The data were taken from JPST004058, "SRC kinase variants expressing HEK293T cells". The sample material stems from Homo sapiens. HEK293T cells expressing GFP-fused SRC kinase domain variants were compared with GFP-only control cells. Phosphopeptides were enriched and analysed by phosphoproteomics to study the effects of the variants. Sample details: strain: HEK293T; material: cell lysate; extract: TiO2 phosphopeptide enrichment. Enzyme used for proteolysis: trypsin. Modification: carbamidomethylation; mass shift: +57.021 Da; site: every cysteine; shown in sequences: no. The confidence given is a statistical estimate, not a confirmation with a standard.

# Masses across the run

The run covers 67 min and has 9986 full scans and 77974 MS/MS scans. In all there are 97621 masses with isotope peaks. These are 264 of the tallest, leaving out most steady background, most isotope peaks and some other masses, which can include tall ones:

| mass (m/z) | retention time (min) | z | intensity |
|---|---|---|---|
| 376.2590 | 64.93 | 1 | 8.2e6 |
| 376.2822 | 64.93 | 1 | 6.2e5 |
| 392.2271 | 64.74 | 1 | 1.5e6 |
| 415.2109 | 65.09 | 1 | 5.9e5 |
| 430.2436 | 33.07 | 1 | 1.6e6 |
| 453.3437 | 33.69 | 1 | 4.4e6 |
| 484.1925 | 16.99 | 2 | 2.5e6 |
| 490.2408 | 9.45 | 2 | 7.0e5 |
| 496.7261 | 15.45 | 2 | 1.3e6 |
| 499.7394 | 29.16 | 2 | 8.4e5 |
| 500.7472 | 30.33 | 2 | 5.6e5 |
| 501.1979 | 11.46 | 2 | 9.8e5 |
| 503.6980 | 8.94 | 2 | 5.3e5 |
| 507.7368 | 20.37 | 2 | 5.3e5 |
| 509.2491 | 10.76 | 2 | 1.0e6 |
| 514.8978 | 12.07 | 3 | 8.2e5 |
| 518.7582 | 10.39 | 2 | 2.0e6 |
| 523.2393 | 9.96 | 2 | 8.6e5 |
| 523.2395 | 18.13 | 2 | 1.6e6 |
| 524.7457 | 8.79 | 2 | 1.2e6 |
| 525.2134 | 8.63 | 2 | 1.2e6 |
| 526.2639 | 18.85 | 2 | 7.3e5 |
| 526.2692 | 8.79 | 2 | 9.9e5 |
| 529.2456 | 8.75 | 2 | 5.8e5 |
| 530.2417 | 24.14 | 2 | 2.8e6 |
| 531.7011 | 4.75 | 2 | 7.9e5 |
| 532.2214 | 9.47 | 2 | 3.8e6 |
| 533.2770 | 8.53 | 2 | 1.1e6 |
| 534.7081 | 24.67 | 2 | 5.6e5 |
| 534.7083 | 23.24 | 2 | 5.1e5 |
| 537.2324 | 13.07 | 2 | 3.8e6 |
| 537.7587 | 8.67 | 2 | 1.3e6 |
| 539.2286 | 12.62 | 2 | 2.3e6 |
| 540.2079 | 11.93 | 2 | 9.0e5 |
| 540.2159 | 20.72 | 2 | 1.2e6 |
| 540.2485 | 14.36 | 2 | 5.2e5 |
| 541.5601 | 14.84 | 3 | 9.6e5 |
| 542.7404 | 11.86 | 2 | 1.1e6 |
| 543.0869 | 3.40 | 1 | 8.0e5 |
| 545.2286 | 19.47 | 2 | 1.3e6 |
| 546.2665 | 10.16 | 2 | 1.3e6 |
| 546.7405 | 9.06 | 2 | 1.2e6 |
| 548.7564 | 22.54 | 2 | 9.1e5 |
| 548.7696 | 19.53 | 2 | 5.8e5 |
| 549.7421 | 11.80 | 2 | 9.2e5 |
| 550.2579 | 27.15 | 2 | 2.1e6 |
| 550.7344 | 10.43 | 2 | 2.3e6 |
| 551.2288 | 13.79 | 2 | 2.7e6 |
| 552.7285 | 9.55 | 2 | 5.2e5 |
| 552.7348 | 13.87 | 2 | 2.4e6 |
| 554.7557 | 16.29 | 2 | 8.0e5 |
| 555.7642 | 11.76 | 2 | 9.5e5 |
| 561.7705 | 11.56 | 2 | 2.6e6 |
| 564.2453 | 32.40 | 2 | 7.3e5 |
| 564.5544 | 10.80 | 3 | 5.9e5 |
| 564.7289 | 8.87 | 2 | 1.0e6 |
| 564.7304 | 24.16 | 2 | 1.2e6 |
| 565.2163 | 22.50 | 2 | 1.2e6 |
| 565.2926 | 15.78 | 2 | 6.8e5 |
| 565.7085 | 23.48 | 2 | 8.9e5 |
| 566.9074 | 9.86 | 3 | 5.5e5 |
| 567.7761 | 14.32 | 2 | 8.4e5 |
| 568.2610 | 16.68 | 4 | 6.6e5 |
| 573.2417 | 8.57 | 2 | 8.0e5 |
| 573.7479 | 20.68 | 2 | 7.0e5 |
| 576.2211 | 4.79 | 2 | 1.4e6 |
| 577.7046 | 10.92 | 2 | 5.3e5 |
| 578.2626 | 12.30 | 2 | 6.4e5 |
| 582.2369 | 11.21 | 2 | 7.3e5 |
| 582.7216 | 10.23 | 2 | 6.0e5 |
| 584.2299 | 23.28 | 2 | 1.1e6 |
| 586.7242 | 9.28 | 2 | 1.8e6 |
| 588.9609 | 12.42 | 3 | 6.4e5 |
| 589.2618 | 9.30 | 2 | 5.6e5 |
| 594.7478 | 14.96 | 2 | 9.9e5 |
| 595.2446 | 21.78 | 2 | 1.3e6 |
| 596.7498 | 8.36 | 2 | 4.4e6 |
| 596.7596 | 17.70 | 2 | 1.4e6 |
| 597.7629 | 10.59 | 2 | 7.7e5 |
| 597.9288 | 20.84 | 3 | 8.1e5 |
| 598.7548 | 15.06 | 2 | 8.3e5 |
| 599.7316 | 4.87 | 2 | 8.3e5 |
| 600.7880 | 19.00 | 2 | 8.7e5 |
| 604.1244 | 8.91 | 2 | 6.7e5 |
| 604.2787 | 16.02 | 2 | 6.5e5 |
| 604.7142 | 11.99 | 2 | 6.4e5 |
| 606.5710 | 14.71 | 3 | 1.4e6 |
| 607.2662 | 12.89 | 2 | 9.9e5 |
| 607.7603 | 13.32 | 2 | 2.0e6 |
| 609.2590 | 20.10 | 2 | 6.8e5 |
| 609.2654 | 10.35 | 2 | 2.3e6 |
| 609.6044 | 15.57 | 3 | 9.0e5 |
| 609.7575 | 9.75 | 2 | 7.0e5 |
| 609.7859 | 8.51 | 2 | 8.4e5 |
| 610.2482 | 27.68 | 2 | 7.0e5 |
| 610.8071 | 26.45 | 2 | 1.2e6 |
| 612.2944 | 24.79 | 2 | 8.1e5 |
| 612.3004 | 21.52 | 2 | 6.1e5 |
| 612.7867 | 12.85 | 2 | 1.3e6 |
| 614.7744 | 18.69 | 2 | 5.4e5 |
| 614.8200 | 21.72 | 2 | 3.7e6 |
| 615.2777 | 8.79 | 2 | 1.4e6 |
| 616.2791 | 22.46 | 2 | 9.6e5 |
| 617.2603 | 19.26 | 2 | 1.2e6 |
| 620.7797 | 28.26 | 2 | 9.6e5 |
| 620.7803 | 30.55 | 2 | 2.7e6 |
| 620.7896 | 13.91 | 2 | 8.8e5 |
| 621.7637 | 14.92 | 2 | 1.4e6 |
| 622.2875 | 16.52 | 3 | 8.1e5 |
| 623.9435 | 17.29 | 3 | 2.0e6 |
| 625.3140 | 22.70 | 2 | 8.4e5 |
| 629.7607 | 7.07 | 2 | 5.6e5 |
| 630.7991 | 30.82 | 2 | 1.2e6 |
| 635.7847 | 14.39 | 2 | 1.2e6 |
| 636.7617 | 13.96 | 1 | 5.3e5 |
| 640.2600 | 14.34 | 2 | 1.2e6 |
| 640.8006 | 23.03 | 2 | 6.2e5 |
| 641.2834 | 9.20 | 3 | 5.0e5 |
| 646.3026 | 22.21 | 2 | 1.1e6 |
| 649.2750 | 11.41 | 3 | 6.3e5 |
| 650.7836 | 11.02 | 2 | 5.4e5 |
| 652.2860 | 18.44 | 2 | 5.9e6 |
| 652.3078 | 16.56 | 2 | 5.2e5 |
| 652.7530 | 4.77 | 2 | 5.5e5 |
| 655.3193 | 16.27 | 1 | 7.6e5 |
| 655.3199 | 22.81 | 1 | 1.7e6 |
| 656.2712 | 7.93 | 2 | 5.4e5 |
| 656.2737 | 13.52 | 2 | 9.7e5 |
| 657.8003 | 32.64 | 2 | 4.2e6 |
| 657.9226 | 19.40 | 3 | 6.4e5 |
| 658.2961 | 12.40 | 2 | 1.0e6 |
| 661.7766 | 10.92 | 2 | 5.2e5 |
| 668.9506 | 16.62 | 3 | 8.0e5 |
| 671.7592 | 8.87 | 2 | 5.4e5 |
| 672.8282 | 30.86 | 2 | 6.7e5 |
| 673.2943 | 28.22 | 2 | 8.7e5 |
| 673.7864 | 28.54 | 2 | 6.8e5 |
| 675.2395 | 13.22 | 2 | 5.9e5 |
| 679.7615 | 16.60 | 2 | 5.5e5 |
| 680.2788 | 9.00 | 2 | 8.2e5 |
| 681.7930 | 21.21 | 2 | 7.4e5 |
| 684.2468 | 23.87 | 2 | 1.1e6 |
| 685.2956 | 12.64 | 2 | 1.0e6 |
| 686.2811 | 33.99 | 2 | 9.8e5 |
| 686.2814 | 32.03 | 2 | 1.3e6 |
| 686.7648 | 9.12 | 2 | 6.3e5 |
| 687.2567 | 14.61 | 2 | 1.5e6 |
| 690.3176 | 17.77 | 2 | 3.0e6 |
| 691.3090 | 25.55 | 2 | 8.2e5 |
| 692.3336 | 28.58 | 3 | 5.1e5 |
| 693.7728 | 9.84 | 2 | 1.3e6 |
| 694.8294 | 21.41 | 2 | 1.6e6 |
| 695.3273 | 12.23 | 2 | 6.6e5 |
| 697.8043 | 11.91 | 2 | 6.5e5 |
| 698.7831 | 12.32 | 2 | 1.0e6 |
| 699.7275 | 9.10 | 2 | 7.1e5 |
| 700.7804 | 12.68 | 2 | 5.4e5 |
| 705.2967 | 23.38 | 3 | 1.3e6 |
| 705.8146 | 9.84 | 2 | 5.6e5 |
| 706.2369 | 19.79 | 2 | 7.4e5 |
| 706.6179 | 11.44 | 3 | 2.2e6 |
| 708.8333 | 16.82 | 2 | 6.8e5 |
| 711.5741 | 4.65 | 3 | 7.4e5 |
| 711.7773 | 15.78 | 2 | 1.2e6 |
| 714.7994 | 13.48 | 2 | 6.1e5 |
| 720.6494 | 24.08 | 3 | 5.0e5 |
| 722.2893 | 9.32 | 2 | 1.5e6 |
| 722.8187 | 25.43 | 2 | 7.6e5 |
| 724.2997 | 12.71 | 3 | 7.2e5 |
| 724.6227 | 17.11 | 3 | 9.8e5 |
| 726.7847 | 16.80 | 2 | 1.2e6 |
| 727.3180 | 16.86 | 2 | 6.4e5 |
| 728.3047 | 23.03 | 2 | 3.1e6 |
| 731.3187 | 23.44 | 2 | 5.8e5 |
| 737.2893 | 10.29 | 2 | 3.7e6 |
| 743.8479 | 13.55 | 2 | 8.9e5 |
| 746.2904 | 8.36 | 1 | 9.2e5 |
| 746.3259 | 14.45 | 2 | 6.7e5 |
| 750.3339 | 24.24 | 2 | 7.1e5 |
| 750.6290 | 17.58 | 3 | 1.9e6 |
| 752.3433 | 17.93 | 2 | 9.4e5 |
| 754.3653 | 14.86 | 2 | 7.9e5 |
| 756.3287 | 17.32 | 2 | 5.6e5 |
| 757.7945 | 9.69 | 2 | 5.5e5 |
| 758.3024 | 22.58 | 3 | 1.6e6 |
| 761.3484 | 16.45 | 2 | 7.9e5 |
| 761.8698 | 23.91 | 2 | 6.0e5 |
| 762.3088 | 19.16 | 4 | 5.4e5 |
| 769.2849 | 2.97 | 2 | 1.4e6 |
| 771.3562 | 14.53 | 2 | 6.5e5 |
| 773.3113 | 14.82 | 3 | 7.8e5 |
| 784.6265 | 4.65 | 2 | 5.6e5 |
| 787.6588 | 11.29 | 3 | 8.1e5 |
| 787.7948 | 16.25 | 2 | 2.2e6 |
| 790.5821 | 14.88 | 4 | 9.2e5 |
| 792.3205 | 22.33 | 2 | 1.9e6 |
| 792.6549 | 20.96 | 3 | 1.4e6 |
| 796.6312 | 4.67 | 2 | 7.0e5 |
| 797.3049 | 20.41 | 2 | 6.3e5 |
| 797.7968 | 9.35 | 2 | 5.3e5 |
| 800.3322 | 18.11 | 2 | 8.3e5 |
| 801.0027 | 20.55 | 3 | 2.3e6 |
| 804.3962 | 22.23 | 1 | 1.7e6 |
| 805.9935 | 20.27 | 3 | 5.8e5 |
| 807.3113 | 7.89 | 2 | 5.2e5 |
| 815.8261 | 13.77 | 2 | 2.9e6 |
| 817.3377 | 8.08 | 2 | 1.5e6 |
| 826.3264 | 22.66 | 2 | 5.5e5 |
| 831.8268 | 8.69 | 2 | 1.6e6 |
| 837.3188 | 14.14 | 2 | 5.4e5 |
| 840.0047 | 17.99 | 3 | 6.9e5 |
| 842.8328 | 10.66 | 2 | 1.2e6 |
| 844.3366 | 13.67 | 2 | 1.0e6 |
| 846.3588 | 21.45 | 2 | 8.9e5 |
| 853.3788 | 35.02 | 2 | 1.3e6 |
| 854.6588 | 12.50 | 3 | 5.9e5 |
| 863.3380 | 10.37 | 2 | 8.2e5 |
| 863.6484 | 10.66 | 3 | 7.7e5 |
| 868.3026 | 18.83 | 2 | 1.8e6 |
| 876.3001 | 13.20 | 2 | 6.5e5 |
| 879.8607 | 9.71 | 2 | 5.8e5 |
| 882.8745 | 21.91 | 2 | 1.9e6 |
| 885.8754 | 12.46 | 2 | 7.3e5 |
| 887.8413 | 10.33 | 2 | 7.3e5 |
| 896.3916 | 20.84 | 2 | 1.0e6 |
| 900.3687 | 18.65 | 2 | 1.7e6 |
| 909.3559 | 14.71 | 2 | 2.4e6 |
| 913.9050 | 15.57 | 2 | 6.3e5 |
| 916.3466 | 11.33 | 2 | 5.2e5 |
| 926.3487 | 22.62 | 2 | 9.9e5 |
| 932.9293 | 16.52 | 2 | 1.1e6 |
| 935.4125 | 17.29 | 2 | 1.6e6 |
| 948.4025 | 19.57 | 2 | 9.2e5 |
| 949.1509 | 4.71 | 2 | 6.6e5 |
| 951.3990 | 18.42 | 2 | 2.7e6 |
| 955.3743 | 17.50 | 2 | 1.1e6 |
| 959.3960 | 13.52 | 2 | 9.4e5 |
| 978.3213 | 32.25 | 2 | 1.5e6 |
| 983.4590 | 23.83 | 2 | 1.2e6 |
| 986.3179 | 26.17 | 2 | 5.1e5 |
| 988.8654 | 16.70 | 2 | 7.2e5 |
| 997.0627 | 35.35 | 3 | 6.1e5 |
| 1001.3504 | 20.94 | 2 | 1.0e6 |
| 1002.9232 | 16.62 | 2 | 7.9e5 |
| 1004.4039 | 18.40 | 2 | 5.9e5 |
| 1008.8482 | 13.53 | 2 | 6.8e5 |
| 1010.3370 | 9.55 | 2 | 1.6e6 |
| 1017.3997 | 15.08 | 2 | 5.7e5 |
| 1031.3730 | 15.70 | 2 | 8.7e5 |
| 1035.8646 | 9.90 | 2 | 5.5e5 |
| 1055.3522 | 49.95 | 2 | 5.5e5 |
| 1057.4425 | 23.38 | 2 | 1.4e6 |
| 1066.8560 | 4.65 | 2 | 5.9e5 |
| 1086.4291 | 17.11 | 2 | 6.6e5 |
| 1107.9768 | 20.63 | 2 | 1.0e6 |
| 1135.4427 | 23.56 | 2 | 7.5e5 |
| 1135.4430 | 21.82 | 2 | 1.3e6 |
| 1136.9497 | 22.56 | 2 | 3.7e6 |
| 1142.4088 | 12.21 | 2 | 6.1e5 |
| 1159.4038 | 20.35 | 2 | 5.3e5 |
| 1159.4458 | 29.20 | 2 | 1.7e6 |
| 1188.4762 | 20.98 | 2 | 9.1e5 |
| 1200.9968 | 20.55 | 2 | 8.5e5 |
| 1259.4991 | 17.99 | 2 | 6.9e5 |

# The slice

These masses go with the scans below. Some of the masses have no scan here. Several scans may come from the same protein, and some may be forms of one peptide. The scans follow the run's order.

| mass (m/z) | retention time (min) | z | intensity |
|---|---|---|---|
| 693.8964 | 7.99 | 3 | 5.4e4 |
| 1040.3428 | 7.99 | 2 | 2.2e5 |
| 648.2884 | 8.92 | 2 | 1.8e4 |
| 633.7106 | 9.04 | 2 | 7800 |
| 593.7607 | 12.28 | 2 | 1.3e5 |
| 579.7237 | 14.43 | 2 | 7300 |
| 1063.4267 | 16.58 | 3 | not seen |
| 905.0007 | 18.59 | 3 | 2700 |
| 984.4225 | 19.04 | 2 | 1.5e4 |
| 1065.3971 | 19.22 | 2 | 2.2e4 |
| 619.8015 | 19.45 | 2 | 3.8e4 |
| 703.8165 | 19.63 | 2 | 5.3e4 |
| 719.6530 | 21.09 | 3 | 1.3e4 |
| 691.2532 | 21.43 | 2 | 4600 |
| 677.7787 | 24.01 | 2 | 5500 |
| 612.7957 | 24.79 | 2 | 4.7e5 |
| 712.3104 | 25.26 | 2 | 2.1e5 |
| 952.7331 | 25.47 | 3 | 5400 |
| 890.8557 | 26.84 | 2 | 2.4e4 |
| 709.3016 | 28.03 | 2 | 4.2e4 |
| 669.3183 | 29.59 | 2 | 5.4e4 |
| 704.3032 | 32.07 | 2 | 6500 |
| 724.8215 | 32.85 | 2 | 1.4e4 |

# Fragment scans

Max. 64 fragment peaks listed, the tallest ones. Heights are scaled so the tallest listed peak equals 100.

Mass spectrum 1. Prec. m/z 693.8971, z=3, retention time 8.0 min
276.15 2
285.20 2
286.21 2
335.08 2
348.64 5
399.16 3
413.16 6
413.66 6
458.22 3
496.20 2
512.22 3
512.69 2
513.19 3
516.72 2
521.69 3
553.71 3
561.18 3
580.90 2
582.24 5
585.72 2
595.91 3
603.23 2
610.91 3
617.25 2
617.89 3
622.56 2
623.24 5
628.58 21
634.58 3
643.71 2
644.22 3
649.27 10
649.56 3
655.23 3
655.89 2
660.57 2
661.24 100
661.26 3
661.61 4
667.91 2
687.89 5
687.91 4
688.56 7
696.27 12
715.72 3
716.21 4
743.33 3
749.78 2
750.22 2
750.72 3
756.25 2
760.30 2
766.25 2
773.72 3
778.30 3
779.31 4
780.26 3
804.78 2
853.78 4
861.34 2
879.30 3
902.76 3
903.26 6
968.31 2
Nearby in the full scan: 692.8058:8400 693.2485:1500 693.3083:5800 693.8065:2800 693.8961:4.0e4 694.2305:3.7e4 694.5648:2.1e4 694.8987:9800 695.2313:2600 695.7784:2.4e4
Candidates: {"KRS[+79.9663]EDES[+79.9663]ET[+79.9663]EDEEEK": "high"}
Protein: DNA replication licensing factor MCM3 (MCM3, P25205)
What each peak is:
- y2, 276.15
- b2, 285.20
- b5 2+, 348.64
- b6 2+, 413.16
- b8 2+, 561.18
- y10-H3PO4 2+, 643.71
- y5, 649.27
- precursor-H3PO4 3+, 661.24
- precursor-H2O 3+, 687.89
- b5, 696.27
- b10 2+, 716.21
- y11 2+, 750.22
- y11 2+ iso1, 750.72
- y6-H2O, 760.30
- b11 2+, 773.72
- y6, 778.30
- b13-H3PO4 2+, 853.78
- y7-H3PO4, 861.34
- b13 2+, 902.76
- b13 2+ iso1, 903.26

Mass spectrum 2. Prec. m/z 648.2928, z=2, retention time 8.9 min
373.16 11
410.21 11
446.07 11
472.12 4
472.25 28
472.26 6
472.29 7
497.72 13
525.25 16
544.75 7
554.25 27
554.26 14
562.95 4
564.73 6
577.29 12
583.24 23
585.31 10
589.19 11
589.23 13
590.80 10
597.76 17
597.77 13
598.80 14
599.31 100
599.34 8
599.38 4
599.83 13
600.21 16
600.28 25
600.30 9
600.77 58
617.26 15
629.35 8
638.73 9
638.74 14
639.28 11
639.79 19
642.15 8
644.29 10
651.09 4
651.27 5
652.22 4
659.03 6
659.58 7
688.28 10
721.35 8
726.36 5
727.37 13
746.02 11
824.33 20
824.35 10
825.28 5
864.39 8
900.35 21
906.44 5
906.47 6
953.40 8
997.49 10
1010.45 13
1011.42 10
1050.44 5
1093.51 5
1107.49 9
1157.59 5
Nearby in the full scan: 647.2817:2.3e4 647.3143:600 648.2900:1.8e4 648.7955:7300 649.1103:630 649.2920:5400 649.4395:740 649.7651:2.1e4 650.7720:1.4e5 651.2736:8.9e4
Candidates: {"TSPGGRTS[+79.9663]PEAR": "fairly high", "TSPGGRT[+79.9663]SPEAR": "very low"}
The doubt is over which residue is modified.
Protein: Protein bicaudal D homolog 2 (BICD2, Q8TD16)
What each peak is, assuming the first:
- y4, 472.25
- y10 2+, 554.25
- y11 2+, 597.77
- precursor-H3PO4 2+, 599.31
- precursor-H2O 2+, 639.28
- precursor-NH3 2+, 639.79
- b8-H3PO4, 726.36
- b8, 824.33
- y8, 953.40
- y9, 1010.45
- b10, 1050.44
- y10, 1107.49

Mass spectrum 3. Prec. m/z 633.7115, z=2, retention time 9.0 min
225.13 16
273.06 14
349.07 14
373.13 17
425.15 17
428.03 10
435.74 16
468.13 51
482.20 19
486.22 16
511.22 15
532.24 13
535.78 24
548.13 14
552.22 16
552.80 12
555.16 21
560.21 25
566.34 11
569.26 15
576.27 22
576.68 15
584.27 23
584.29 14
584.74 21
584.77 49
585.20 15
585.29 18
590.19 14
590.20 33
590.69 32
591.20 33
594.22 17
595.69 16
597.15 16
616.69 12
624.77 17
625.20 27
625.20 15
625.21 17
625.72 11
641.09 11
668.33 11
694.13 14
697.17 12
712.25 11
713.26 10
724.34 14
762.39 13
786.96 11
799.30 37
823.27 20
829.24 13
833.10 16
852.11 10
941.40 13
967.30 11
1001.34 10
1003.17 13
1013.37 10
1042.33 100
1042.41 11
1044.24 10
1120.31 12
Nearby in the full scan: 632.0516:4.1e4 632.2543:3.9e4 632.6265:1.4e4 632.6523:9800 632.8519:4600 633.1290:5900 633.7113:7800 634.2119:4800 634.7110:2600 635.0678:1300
Candidates: {"SHY[+79.9663]SCGGCMK": "high"}
Protein: Zinc finger protein 552 (ZNF552, Q9H707)
What each peak is:
- b4, 555.16
- y9 2+, 590.20
- precursor-NH3 2+, 625.20
- y7, 799.30
- b7, 829.24
- y8, 1042.33
- b9, 1120.31

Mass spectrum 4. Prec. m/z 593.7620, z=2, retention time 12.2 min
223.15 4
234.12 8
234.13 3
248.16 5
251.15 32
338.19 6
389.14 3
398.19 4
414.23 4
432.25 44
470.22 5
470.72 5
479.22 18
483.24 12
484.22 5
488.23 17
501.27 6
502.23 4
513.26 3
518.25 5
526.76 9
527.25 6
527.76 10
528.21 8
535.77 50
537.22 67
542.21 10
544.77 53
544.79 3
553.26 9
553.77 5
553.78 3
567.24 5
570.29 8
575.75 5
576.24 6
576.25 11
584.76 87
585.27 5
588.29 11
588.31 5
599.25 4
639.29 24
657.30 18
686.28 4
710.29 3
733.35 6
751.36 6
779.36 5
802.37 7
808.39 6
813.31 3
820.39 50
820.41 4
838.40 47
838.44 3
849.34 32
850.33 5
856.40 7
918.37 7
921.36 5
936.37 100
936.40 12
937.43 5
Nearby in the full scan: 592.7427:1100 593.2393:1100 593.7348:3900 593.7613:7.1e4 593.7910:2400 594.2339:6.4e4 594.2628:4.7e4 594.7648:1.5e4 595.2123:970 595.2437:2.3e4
Candidates: {"LHSYSS[+79.9663]PSTK": "high"}
Protein: RNA-binding protein 15 (RBM15, Q96T37)
What each peak is:
- a2, 223.15
- y2, 248.16
- b2, 251.15
- b3, 338.19
- y4-H2O, 414.23
- y4, 432.25
- b4-H2O, 483.24
- y9-H3PO4 2+, 488.23
- y5-H3PO4, 501.27
- y9-H2O 2+, 528.21
- y9 2+, 537.22
- precursor-H3PO4 2+, 544.77
- precursor-H2O 2+, 584.76
- b5, 588.29
- y6-H3PO4, 588.31
- y5, 599.25
- b6-H3PO4, 657.30
- y6, 686.28
- y7-H3PO4, 751.36
- y8-H3PO4, 838.40
- y7, 849.34
- y8-H2O, 918.37
- b8-H2O, 921.36
- y8, 936.37

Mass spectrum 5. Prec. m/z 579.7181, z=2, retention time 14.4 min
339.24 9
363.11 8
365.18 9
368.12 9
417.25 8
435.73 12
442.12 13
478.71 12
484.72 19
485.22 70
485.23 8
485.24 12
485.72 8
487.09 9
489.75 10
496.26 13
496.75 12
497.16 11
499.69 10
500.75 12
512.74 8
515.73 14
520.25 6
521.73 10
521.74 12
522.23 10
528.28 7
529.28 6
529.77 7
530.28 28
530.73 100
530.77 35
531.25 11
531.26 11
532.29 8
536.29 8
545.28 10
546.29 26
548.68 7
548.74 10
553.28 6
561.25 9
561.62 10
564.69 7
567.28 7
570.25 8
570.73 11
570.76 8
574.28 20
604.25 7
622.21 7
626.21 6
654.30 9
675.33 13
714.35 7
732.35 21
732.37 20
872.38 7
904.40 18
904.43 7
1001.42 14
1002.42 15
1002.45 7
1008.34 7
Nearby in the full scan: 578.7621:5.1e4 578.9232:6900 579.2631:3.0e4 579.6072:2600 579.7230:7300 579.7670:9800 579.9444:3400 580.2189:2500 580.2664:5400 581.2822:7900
Candidates: {"SS[+79.9663]GDGEELER": "low", "S[+79.9663]SGDGEELER": "low"}
The doubt is over which residue is modified.
Protein: UDP-sugar transporter protein SLC35A5 (SLC35A5, Q9BS91)
What each peak is, assuming the first:
- y3, 417.25
- y4-H2O, 528.28
- precursor-H3PO4 2+, 530.73
- y4, 546.29
- y5, 675.33
- y6-H2O, 714.35
- y6, 732.35
- y8, 904.40

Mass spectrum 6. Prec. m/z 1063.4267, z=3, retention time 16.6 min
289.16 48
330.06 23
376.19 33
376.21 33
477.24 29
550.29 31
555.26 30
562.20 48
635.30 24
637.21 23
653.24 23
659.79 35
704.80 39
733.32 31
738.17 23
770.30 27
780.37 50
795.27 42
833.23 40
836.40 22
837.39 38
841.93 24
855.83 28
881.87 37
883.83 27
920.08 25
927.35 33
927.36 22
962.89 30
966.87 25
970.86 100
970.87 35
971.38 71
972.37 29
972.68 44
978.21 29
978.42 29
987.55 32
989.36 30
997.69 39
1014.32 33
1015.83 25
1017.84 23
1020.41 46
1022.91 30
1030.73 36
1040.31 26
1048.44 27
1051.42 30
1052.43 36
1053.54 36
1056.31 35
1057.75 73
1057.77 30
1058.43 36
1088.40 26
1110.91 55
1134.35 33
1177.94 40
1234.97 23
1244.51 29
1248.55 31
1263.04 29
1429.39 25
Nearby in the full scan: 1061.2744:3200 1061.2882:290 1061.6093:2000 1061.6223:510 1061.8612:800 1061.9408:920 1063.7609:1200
Candidates: {"GSQGGGGGGSSSSSVVSSGGDEGY[+79.9663]GTGGGGSSATSGGR": "low"}
Protein: Zinc finger protein AEBP2 (AEBP2, Q6ZN18), if the peptide is right
What each peak is:
- y3, 289.16
- y4, 376.19
- y5, 477.24
- y7, 635.30
- y10, 836.40
- y20 2+, 883.83
- y21 2+, 927.35
- y22 2+, 970.87
- y22 2+ iso1, 971.38
- y23 2+, 1020.41
- precursor-NH3 3+, 1057.75
- y28-H2O 2+, 1234.97
- b16, 1248.55

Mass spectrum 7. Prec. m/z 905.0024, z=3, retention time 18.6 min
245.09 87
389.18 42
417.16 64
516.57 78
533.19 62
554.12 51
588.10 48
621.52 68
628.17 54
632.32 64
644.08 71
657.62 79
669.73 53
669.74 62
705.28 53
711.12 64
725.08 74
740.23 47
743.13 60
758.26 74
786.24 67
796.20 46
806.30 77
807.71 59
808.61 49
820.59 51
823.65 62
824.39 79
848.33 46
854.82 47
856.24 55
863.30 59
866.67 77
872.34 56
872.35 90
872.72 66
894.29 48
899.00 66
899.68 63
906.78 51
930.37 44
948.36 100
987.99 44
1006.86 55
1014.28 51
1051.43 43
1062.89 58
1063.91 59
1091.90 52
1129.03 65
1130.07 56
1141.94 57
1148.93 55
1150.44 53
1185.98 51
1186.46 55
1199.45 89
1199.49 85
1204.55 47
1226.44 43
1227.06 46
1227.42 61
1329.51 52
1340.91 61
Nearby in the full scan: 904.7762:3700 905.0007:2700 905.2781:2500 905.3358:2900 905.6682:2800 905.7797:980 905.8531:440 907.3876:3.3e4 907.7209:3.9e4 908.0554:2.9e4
Candidates: {"DEATDGGGDNKEGEDSS[+79.9663]VIHY[+79.9663]DDK": "very low", "DEATDGGGDNKEGEDS[+79.9663]SVIHY[+79.9663]DDK": "very low", "DEATDGGGDNKEGEDS[+79.9663]S[+79.9663]VIHYDDK": "very low", "DEAT[+79.9663]DGGGDNKEGEDSSVIHY[+79.9663]DDK": "very low"}
The doubt is over which residue is modified.
Protein: Chromodomain-helicase-DNA-binding protein 4 (CHD4, Q14839)
What each peak is, assuming the first:
- b4, 417.16
- y10 2+, 669.74
- y5-NH3, 740.23
- y22 3+, 823.65
- precursor-H3PO4 3+, 872.34
- precursor-H2O 3+, 899.00
- y15 2+, 948.36
- y18 2+, 1062.89
- y20 2+, 1148.93
- y21-H3PO4 2+, 1150.44
- y22-H3PO4 2+, 1185.98
- y21 2+, 1199.45
- b22 2+, 1226.44

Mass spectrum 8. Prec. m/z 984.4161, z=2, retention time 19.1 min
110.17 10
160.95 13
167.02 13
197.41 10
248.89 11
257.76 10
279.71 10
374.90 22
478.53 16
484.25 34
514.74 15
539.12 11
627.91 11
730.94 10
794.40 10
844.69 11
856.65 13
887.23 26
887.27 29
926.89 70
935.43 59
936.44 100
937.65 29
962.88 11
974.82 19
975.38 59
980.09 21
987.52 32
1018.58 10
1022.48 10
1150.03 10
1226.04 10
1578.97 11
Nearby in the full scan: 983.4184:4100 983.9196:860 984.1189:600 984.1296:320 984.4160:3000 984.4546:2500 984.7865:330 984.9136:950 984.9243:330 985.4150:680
Candidates: no peptide assigned

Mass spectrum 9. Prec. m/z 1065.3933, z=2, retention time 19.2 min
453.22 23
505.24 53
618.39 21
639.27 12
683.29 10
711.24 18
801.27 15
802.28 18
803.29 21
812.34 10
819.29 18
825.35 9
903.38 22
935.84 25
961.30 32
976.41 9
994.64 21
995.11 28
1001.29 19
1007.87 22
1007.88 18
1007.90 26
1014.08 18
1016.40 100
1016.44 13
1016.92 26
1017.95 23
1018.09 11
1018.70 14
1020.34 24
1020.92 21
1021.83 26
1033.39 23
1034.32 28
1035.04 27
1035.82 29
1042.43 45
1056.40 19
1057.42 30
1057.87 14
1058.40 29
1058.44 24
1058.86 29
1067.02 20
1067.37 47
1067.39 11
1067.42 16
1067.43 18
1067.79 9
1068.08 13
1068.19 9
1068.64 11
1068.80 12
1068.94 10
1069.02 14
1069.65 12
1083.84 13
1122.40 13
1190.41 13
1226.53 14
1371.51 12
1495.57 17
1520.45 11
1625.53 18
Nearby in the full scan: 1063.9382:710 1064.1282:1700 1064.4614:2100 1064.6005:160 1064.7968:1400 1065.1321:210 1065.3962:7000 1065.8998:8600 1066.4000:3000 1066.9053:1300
Candidates: {"KFNDS[+79.9663]EGDDTEETEDYR": "medium"}
Protein: Bcl-2-associated transcription factor 1 (BCLAF1, Q9NYF8), if the peptide is right
What each peak is:
- b4, 505.24
- y5, 683.29
- b6, 801.27
- y6, 812.34
- precursor-H3PO4 2+, 1016.40
- y8, 1042.43
- precursor-H2O 2+, 1056.40
- y13, 1625.53

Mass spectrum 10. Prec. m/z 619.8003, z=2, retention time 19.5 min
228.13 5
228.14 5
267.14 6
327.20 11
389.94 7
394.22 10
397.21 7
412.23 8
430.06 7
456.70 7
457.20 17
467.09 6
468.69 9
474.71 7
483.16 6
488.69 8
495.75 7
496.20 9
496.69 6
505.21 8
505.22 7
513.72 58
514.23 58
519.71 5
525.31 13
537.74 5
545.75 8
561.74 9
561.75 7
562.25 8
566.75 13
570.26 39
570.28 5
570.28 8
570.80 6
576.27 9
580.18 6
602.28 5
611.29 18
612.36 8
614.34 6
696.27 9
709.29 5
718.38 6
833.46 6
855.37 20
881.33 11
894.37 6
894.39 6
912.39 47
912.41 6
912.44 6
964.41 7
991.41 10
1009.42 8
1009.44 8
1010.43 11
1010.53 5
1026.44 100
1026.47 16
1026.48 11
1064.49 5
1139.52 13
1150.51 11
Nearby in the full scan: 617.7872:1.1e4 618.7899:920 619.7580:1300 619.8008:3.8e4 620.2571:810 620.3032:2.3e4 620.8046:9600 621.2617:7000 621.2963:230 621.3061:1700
Candidates: {"VLNGY[+79.9663]SLQHK": "high"}
Protein: Chromodomain-helicase-DNA-binding protein 4 (CHD4, Q14839)
What each peak is:
- y2-NH3, 267.14
- b3, 327.20
- y3-H2O, 394.22
- y3, 412.23
- y7 2+, 456.70
- y8-NH3 2+, 505.21
- y8 2+, 513.72
- y8 2+ iso1, 514.23
- y4, 525.31
- b9-H2O 2+, 537.74
- y9-NH3 2+, 561.75
- y9-NH3 2+ iso1, 562.25
- y9 2+, 570.26
- precursor-NH3 2+, 611.29
- b6-H2O, 696.27
- y6, 855.37
- y7-H2O, 894.39
- y7, 912.39
- y8-NH3, 1009.42
- y8, 1026.44
- y9, 1139.52

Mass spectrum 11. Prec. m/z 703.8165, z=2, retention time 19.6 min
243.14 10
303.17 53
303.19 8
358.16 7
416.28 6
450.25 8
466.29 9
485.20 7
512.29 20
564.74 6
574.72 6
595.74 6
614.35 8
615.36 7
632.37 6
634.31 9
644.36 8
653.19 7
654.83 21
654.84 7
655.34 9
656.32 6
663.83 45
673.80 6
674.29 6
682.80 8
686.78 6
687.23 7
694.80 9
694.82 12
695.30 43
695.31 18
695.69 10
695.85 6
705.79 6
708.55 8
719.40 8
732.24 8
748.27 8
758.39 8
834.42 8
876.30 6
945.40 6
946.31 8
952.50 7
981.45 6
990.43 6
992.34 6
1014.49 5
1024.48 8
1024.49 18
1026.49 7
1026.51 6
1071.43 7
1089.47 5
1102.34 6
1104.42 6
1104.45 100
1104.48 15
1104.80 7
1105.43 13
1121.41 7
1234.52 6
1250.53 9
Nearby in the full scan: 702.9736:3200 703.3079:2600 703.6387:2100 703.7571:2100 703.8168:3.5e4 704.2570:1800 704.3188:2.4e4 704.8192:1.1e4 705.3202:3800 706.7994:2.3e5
Candidates: {"RLQNFSY[+79.9663]DQR": "fairly high", "RLQNFS[+79.9663]YDQR": "very low"}
The doubt is over which residue is modified.
Protein: RNA-binding protein 12 (RBM12, Q9NTZ6)
What each peak is, assuming the first:
- y2, 303.17
- b4, 512.29
- precursor-H3PO4 2+, 654.83
- precursor-H2O 2+, 694.80
- precursor-NH3 2+, 695.30
- y5, 748.27
- y7-NH3, 992.34
- b8, 1104.45
- y9, 1250.53

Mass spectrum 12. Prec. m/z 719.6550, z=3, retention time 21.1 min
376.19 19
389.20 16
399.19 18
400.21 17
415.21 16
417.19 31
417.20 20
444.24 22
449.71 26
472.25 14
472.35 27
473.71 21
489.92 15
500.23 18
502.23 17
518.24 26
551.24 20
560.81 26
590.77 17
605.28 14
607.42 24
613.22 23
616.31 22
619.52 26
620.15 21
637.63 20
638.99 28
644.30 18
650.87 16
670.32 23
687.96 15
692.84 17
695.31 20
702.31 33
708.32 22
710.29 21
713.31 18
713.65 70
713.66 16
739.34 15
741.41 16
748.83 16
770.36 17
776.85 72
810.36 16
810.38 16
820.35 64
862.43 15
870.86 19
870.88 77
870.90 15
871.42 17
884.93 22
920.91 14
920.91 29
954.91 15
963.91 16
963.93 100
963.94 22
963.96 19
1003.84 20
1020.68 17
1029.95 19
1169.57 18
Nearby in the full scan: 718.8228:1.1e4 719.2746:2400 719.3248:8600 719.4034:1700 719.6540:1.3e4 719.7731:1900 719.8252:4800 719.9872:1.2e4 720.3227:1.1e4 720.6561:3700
Candidates: {"TESVTSGPMSPEGSPSKS[+79.9663]PSK": "medium", "TESVTSGPMSPEGSPSKSPS[+79.9663]K": "very low", "TESVTSGPMSPEGSPS[+79.9663]KSPSK": "very low"}
The doubt is over which residue is modified.
Protein: Beta-adducin (ADD2, P35612)
What each peak is, assuming the first:
- b4-H2O, 399.19
- y4-H3PO4, 400.21
- b4, 417.19
- b5-H2O, 500.23
- b5, 518.24
- y11 2+, 590.77
- b6, 605.28
- y6-H2O, 695.31
- y6, 713.31
- precursor-H2O 3+, 713.65
- y14-H2O 2+, 739.34
- y15 2+, 776.85
- y7, 810.38
- y16 2+, 820.35
- y17 2+, 870.88
- y18-H3PO4 2+, 871.42
- y19-H2O 2+, 954.91
- y19 2+, 963.93
- y12-H3PO4, 1169.57

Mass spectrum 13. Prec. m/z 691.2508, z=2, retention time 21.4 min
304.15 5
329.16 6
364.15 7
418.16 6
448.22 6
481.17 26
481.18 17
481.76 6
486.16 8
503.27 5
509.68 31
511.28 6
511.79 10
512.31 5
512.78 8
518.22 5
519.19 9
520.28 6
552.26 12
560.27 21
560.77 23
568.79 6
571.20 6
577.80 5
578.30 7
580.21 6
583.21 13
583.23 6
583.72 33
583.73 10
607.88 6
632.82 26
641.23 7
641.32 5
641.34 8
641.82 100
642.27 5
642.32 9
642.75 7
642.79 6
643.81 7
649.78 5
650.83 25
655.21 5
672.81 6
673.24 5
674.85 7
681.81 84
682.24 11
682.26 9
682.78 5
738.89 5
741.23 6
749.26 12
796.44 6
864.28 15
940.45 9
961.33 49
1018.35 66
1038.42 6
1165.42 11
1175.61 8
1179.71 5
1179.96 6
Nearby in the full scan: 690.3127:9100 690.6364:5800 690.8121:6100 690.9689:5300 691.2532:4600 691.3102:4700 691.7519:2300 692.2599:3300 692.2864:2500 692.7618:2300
Candidates: {"TDFGPDDDTY[+79.9663]R": "high"}
Protein: Zinc finger and BTB domain-containing protein 11 (ZBTB11, O95625)
What each peak is:
- b3, 364.15
- y7 2+, 481.17
- y8 2+, 509.68
- b5, 518.22
- y3, 519.19
- y9 2+, 583.21
- precursor-H3PO4 2+, 642.27
- precursor-H2O 2+, 682.24
- y5, 749.26
- y6, 864.28
- y7, 961.33
- y8, 1018.35
- y9, 1165.42

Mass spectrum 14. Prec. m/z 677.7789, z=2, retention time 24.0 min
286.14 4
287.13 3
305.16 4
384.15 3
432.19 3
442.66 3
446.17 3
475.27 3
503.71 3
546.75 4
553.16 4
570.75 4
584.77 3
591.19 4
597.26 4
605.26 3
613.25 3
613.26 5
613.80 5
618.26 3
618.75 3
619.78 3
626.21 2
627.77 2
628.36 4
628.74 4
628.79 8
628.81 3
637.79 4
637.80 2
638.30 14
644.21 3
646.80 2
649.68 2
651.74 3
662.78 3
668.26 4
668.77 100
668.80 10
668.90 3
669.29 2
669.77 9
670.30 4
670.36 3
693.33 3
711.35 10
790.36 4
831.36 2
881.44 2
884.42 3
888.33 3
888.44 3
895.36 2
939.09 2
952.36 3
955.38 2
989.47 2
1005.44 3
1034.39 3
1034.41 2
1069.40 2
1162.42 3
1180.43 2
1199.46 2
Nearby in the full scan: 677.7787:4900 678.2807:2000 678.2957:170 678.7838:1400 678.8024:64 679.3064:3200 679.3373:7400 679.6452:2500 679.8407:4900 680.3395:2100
Candidates: {"ERDY[+79.9663]PFYER": "high"}
Protein: RNA-binding protein 15 (RBM15, Q96T37)
What each peak is:
- y2-NH3, 287.13
- b3-NH3, 384.15
- y4-NH3, 597.26
- y8 2+, 613.25
- b4-H2O, 626.21
- precursor-H3PO4 2+, 628.79
- b4, 644.21
- precursor-H2O 2+, 668.77
- y5-H2O, 693.33
- y5, 711.35
- b6, 888.33
- y7, 1069.40
- b8-H2O, 1162.42
- b8, 1180.43

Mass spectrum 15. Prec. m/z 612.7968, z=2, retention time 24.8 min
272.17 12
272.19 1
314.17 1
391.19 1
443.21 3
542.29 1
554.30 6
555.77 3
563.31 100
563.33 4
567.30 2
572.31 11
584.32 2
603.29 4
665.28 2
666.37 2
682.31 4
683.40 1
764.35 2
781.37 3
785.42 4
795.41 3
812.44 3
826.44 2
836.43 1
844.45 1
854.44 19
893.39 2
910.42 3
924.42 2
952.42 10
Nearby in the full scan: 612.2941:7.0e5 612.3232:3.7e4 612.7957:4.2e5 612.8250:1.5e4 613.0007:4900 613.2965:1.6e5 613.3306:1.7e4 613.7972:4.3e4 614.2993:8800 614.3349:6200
Candidates: no peptide assigned

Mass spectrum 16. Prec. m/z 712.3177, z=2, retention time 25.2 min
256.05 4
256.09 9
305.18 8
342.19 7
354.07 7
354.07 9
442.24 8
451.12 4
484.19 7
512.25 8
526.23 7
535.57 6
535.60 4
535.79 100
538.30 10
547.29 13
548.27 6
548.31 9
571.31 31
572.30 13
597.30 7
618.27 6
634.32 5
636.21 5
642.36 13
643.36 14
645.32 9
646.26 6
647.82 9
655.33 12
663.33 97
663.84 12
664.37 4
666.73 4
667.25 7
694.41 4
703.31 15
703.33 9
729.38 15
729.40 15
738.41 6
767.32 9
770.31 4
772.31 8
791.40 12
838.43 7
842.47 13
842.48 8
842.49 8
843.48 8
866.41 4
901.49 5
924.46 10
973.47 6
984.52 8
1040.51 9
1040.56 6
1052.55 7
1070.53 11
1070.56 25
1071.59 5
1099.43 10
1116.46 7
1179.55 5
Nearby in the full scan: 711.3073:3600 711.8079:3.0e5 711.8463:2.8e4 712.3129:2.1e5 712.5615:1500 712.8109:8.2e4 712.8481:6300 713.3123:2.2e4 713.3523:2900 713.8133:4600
Candidates: {"S[+79.9663]DAPMLSTVHSAK": "high"}
Protein: Bcl-2-associated transcription factor 1 (BCLAF1, Q9NYF8)
What each peak is:
- b3-H3PO4, 256.09
- y3, 305.18
- internal PML, 342.19
- b3, 354.07
- y4, 442.24
- b4, 451.12
- b5-H3PO4, 484.19
- y10 2+, 535.79
- y11 2+, 571.31
- y6, 642.36
- precursor-H3PO4 2+, 663.33
- precursor-H2O 2+, 703.31
- y7, 729.38
- y8, 842.47
- y10-H2O, 1052.55
- y10, 1070.56
- b12-H3PO4, 1179.55

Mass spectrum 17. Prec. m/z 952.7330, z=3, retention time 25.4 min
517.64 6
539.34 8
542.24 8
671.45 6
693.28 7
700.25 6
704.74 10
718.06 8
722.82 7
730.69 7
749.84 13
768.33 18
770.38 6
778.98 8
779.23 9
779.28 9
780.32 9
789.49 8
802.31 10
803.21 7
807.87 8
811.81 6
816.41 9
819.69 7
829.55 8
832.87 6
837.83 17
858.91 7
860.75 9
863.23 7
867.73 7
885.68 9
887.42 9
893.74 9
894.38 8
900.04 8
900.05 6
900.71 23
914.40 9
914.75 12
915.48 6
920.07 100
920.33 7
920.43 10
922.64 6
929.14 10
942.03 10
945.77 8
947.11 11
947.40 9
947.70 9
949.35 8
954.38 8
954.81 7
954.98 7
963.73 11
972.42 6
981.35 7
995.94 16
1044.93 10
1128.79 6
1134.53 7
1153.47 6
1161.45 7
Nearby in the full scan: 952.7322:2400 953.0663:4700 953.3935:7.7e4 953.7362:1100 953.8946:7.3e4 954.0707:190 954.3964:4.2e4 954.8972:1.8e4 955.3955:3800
Candidates: {"SAPAS[+79.9663]PNHAGVLSAHSSGAQT[+79.9663]PESLS[+79.9663]R": "very low", "SAPAS[+79.9663]PNHAGVLSAHSSGAQT[+79.9663]PES[+79.9663]LSR": "very low", "S[+79.9663]APASPNHAGVLSAHSSGAQT[+79.9663]PESLS[+79.9663]R": "very low", "SAPAS[+79.9663]PNHAGVLSAHS[+79.9663]SGAQTPESLS[+79.9663]R": "very low"}
The doubt is over which residue is modified.
Protein: Forkhead box protein K2 (FOXK2, Q01167), if the peptide is right
What each peak is, assuming the first:
- y4, 542.24
- y6, 768.33
- y15 2+, 837.83
- y16 2+, 894.38
- y25 3+, 900.04
- precursor-H3PO4 3+, 920.07
- y7, 949.35
- y18 2+, 972.42
- b21-H3PO4 2+, 995.94
- b21 2+, 1044.93

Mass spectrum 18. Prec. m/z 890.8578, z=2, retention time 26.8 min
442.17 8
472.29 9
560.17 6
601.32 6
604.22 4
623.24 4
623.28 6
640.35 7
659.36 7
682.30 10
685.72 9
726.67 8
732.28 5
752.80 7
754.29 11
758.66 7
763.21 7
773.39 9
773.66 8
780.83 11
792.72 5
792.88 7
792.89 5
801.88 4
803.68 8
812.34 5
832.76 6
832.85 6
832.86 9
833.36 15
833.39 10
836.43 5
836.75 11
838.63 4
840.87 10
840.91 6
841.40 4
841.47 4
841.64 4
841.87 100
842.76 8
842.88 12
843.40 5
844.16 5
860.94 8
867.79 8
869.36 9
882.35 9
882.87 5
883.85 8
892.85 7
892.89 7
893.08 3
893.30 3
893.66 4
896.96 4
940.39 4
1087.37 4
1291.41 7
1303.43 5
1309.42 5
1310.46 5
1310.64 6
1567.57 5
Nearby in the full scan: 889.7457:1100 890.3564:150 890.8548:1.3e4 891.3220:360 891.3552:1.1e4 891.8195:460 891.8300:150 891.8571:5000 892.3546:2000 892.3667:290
Candidates: {"RGS[+79.9663]LEMSS[+79.9663]DGEPLSR": "medium", "RGS[+79.9663]LEMS[+79.9663]SDGEPLSR": "very low"}
The doubt is over which residue is modified.
Protein: Zinc finger protein AEBP2 (AEBP2, Q6ZN18)
What each peak is, assuming the first:
- y4, 472.29
- y5, 601.32
- b5, 623.24
- y6-H2O, 640.35
- b6, 754.29
- y7, 773.39
- precursor-H3PO4 2+, 841.87
- precursor-NH3 2+, 882.35
- y8, 940.39
- b11-H2O, 1291.41
- b11, 1309.42
- y13, 1567.57

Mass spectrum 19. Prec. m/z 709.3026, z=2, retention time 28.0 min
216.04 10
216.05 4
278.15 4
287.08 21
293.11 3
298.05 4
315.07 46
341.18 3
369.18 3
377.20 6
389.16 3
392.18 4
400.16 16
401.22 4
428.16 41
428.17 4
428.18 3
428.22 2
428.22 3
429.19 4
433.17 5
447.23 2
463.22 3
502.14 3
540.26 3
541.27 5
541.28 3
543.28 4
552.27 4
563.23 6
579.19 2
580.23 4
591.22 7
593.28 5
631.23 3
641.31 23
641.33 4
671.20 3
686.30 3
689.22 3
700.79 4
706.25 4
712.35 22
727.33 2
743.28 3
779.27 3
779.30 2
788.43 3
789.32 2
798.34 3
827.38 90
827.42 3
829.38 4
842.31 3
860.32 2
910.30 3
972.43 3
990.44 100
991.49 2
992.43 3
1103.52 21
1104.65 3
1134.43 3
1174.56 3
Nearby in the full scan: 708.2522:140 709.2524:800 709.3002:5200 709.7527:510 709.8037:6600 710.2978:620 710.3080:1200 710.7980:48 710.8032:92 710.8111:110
Candidates: {"Y[+79.9663]ALYDATYETK": "high"}
Protein: Cofilin-1 (CFL1, P23528) (or a close relative)
What each peak is:
- a1, 216.04
- a2, 287.08
- b2, 315.07
- y3, 377.20
- internal LYD, 392.18
- a3, 400.16
- b3, 428.16
- internal ALYD, 463.22
- y4, 540.26
- y9 2+, 552.27
- a4, 563.23
- b4, 591.22
- y5, 641.31
- precursor-NH3 2+, 700.79
- b5, 706.25
- y6, 712.35
- y7, 827.38
- b7-H2O, 860.32
- y8-H2O, 972.43
- y8, 990.44
- y9, 1103.52
- y10, 1174.56

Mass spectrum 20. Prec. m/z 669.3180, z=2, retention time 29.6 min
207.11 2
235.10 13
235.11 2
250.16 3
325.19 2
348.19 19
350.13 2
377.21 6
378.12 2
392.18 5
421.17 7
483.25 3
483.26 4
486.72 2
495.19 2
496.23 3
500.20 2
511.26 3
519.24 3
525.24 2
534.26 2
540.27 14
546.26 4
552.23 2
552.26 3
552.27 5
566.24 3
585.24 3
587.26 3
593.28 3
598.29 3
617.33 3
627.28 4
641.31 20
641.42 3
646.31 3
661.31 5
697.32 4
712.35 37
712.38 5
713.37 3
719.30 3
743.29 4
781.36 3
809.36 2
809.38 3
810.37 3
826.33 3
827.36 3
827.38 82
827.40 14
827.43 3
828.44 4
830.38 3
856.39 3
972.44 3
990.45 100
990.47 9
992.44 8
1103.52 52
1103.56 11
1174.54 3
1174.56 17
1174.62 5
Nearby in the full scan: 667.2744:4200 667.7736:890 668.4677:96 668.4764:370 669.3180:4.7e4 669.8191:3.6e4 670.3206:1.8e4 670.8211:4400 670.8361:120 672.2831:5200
Compared with scan 19, the neutral mass is about 79.97 Da lighter. Shared peaks include scan 19's y4, y5, y6, y7, y8, y9, y9 2+ and y10. Shifted by that mass: scan 19's b2 to 235.11, b3 to 348.19, b4 to 511.26.
Candidates: {"YALYDATYETK": "high"}
Protein: Cofilin-1 (CFL1, P23528) (or a close relative)
What each peak is:
- a2, 207.11
- b2, 235.11
- b3, 348.19
- internal YDA, 350.13
- y3, 377.21
- internal LYD, 392.18
- a4, 483.26
- y8-H2O 2+, 486.72
- b4, 511.26
- y4, 540.27
- y9 2+, 552.27
- y5, 641.31
- b6, 697.32
- y6, 712.35
- y7-H2O, 809.36
- y7, 827.38
- y8-H2O, 972.44
- y8, 990.45
- y9, 1103.52
- y10, 1174.56

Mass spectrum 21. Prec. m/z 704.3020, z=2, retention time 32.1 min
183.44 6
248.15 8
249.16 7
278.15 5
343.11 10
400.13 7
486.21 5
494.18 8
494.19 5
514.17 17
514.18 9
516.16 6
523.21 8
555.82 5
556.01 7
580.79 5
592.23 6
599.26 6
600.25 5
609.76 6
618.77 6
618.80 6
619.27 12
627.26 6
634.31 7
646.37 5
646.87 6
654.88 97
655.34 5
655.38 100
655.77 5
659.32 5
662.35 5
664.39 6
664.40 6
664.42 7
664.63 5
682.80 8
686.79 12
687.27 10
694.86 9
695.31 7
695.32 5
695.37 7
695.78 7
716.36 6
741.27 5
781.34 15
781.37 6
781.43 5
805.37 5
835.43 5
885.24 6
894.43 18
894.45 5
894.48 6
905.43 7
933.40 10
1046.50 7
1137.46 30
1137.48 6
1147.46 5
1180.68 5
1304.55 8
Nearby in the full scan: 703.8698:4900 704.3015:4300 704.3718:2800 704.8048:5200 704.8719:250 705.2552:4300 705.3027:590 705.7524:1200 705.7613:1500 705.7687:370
Candidates: {"NGVY[+79.9663]ISEENFR": "fairly high"}
Protein: Kinesin-like protein KIF11 (KIF11, P52732)
What each peak is:
- b4, 514.17
- a5, 599.26
- y9-H2O 2+, 609.76
- y9 2+, 618.77
- b5, 627.26
- precursor-H2O 2+, 695.31
- precursor-NH3 2+, 695.78
- y6, 781.34
- y7, 894.43
- y8, 1137.46

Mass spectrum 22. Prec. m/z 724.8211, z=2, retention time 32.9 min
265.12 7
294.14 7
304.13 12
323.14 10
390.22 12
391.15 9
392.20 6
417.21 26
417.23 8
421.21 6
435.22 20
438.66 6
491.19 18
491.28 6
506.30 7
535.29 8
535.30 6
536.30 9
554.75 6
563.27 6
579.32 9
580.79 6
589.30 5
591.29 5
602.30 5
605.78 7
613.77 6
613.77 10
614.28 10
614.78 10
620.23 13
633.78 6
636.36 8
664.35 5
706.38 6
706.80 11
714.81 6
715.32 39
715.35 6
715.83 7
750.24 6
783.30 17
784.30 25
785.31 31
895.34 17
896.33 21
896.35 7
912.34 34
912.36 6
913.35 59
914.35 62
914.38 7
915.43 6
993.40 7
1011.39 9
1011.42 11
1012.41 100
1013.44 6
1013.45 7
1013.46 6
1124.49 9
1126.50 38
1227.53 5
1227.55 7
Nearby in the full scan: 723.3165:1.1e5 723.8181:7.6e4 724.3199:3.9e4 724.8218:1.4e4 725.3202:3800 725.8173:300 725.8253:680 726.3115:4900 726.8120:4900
Candidates: no reliable match

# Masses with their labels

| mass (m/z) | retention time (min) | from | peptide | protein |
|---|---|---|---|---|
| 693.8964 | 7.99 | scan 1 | KRS[+79.9663]EDES[+79.9663]ET[+79.9663]EDEEEK | MCM3 |
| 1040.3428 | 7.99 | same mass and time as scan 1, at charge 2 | KRS[+79.9663]EDES[+79.9663]ET[+79.9663]EDEEEK | MCM3 |
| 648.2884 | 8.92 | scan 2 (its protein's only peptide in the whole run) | TSPGGRTS[+79.9663]PEAR (site uncertain) | BICD2 (rests on one peptide) |
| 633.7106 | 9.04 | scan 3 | SHY[+79.9663]SCGGCMK | ZNF552 |
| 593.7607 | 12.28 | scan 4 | LHSYSS[+79.9663]PSTK | RBM15 |
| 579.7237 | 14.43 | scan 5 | SS[+79.9663]GDGEELER (site uncertain) | SLC35A5 |
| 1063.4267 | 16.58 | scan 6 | GSQGGGGGGSSSSSVVSSGGDEGY[+79.9663]GTGGGGSSATSGGR (uncertain) | AEBP2, if the peptide is right |
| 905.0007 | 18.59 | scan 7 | DEATDGGGDNKEGEDSS[+79.9663]VIHY[+79.9663]DDK (site uncertain) | CHD4 |
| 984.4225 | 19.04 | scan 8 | unknown | - |
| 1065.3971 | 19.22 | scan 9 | KFNDS[+79.9663]EGDDTEETEDYR (uncertain) | BCLAF1, if the peptide is right |
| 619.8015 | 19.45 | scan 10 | VLNGY[+79.9663]SLQHK | CHD4 |
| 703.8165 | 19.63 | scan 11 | RLQNFSY[+79.9663]DQR (site uncertain) | RBM12 |
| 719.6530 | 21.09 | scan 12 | TESVTSGPMSPEGSPSKS[+79.9663]PSK (site uncertain) | ADD2 |
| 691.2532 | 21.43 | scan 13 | TDFGPDDDTY[+79.9663]R | ZBTB11 |
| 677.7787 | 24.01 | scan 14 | ERDY[+79.9663]PFYER | RBM15 |
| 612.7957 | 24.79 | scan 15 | unknown | - |
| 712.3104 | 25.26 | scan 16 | S[+79.9663]DAPMLSTVHSAK | BCLAF1 |
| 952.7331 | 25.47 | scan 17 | SAPAS[+79.9663]PNHAGVLSAHSSGAQT[+79.9663]PESLS[+79.9663]R (only a guess) | FOXK2, if the peptide is right |
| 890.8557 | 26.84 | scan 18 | RGS[+79.9663]LEMSS[+79.9663]DGEPLSR (site uncertain) | AEBP2 |
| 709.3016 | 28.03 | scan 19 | Y[+79.9663]ALYDATYETK | CFL1 (or a close relative) |
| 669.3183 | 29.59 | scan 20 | YALYDATYETK | CFL1 (or a close relative) |
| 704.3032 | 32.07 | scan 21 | NGVY[+79.9663]ISEENFR | KIF11 |
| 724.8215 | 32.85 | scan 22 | unknown | - |

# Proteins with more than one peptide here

- Scans 4 and 14: 2 peptides of RNA-binding protein 15 (RBM15, Q96T37). These scans cover residues 123-132 and 330-338 of its 977 residues.
- Scans 7 and 10: 2 peptides of Chromodomain-helicase-DNA-binding protein 4 (CHD4, Q14839). These scans cover residues 888-897 and 1229-1252 of its 1912 residues.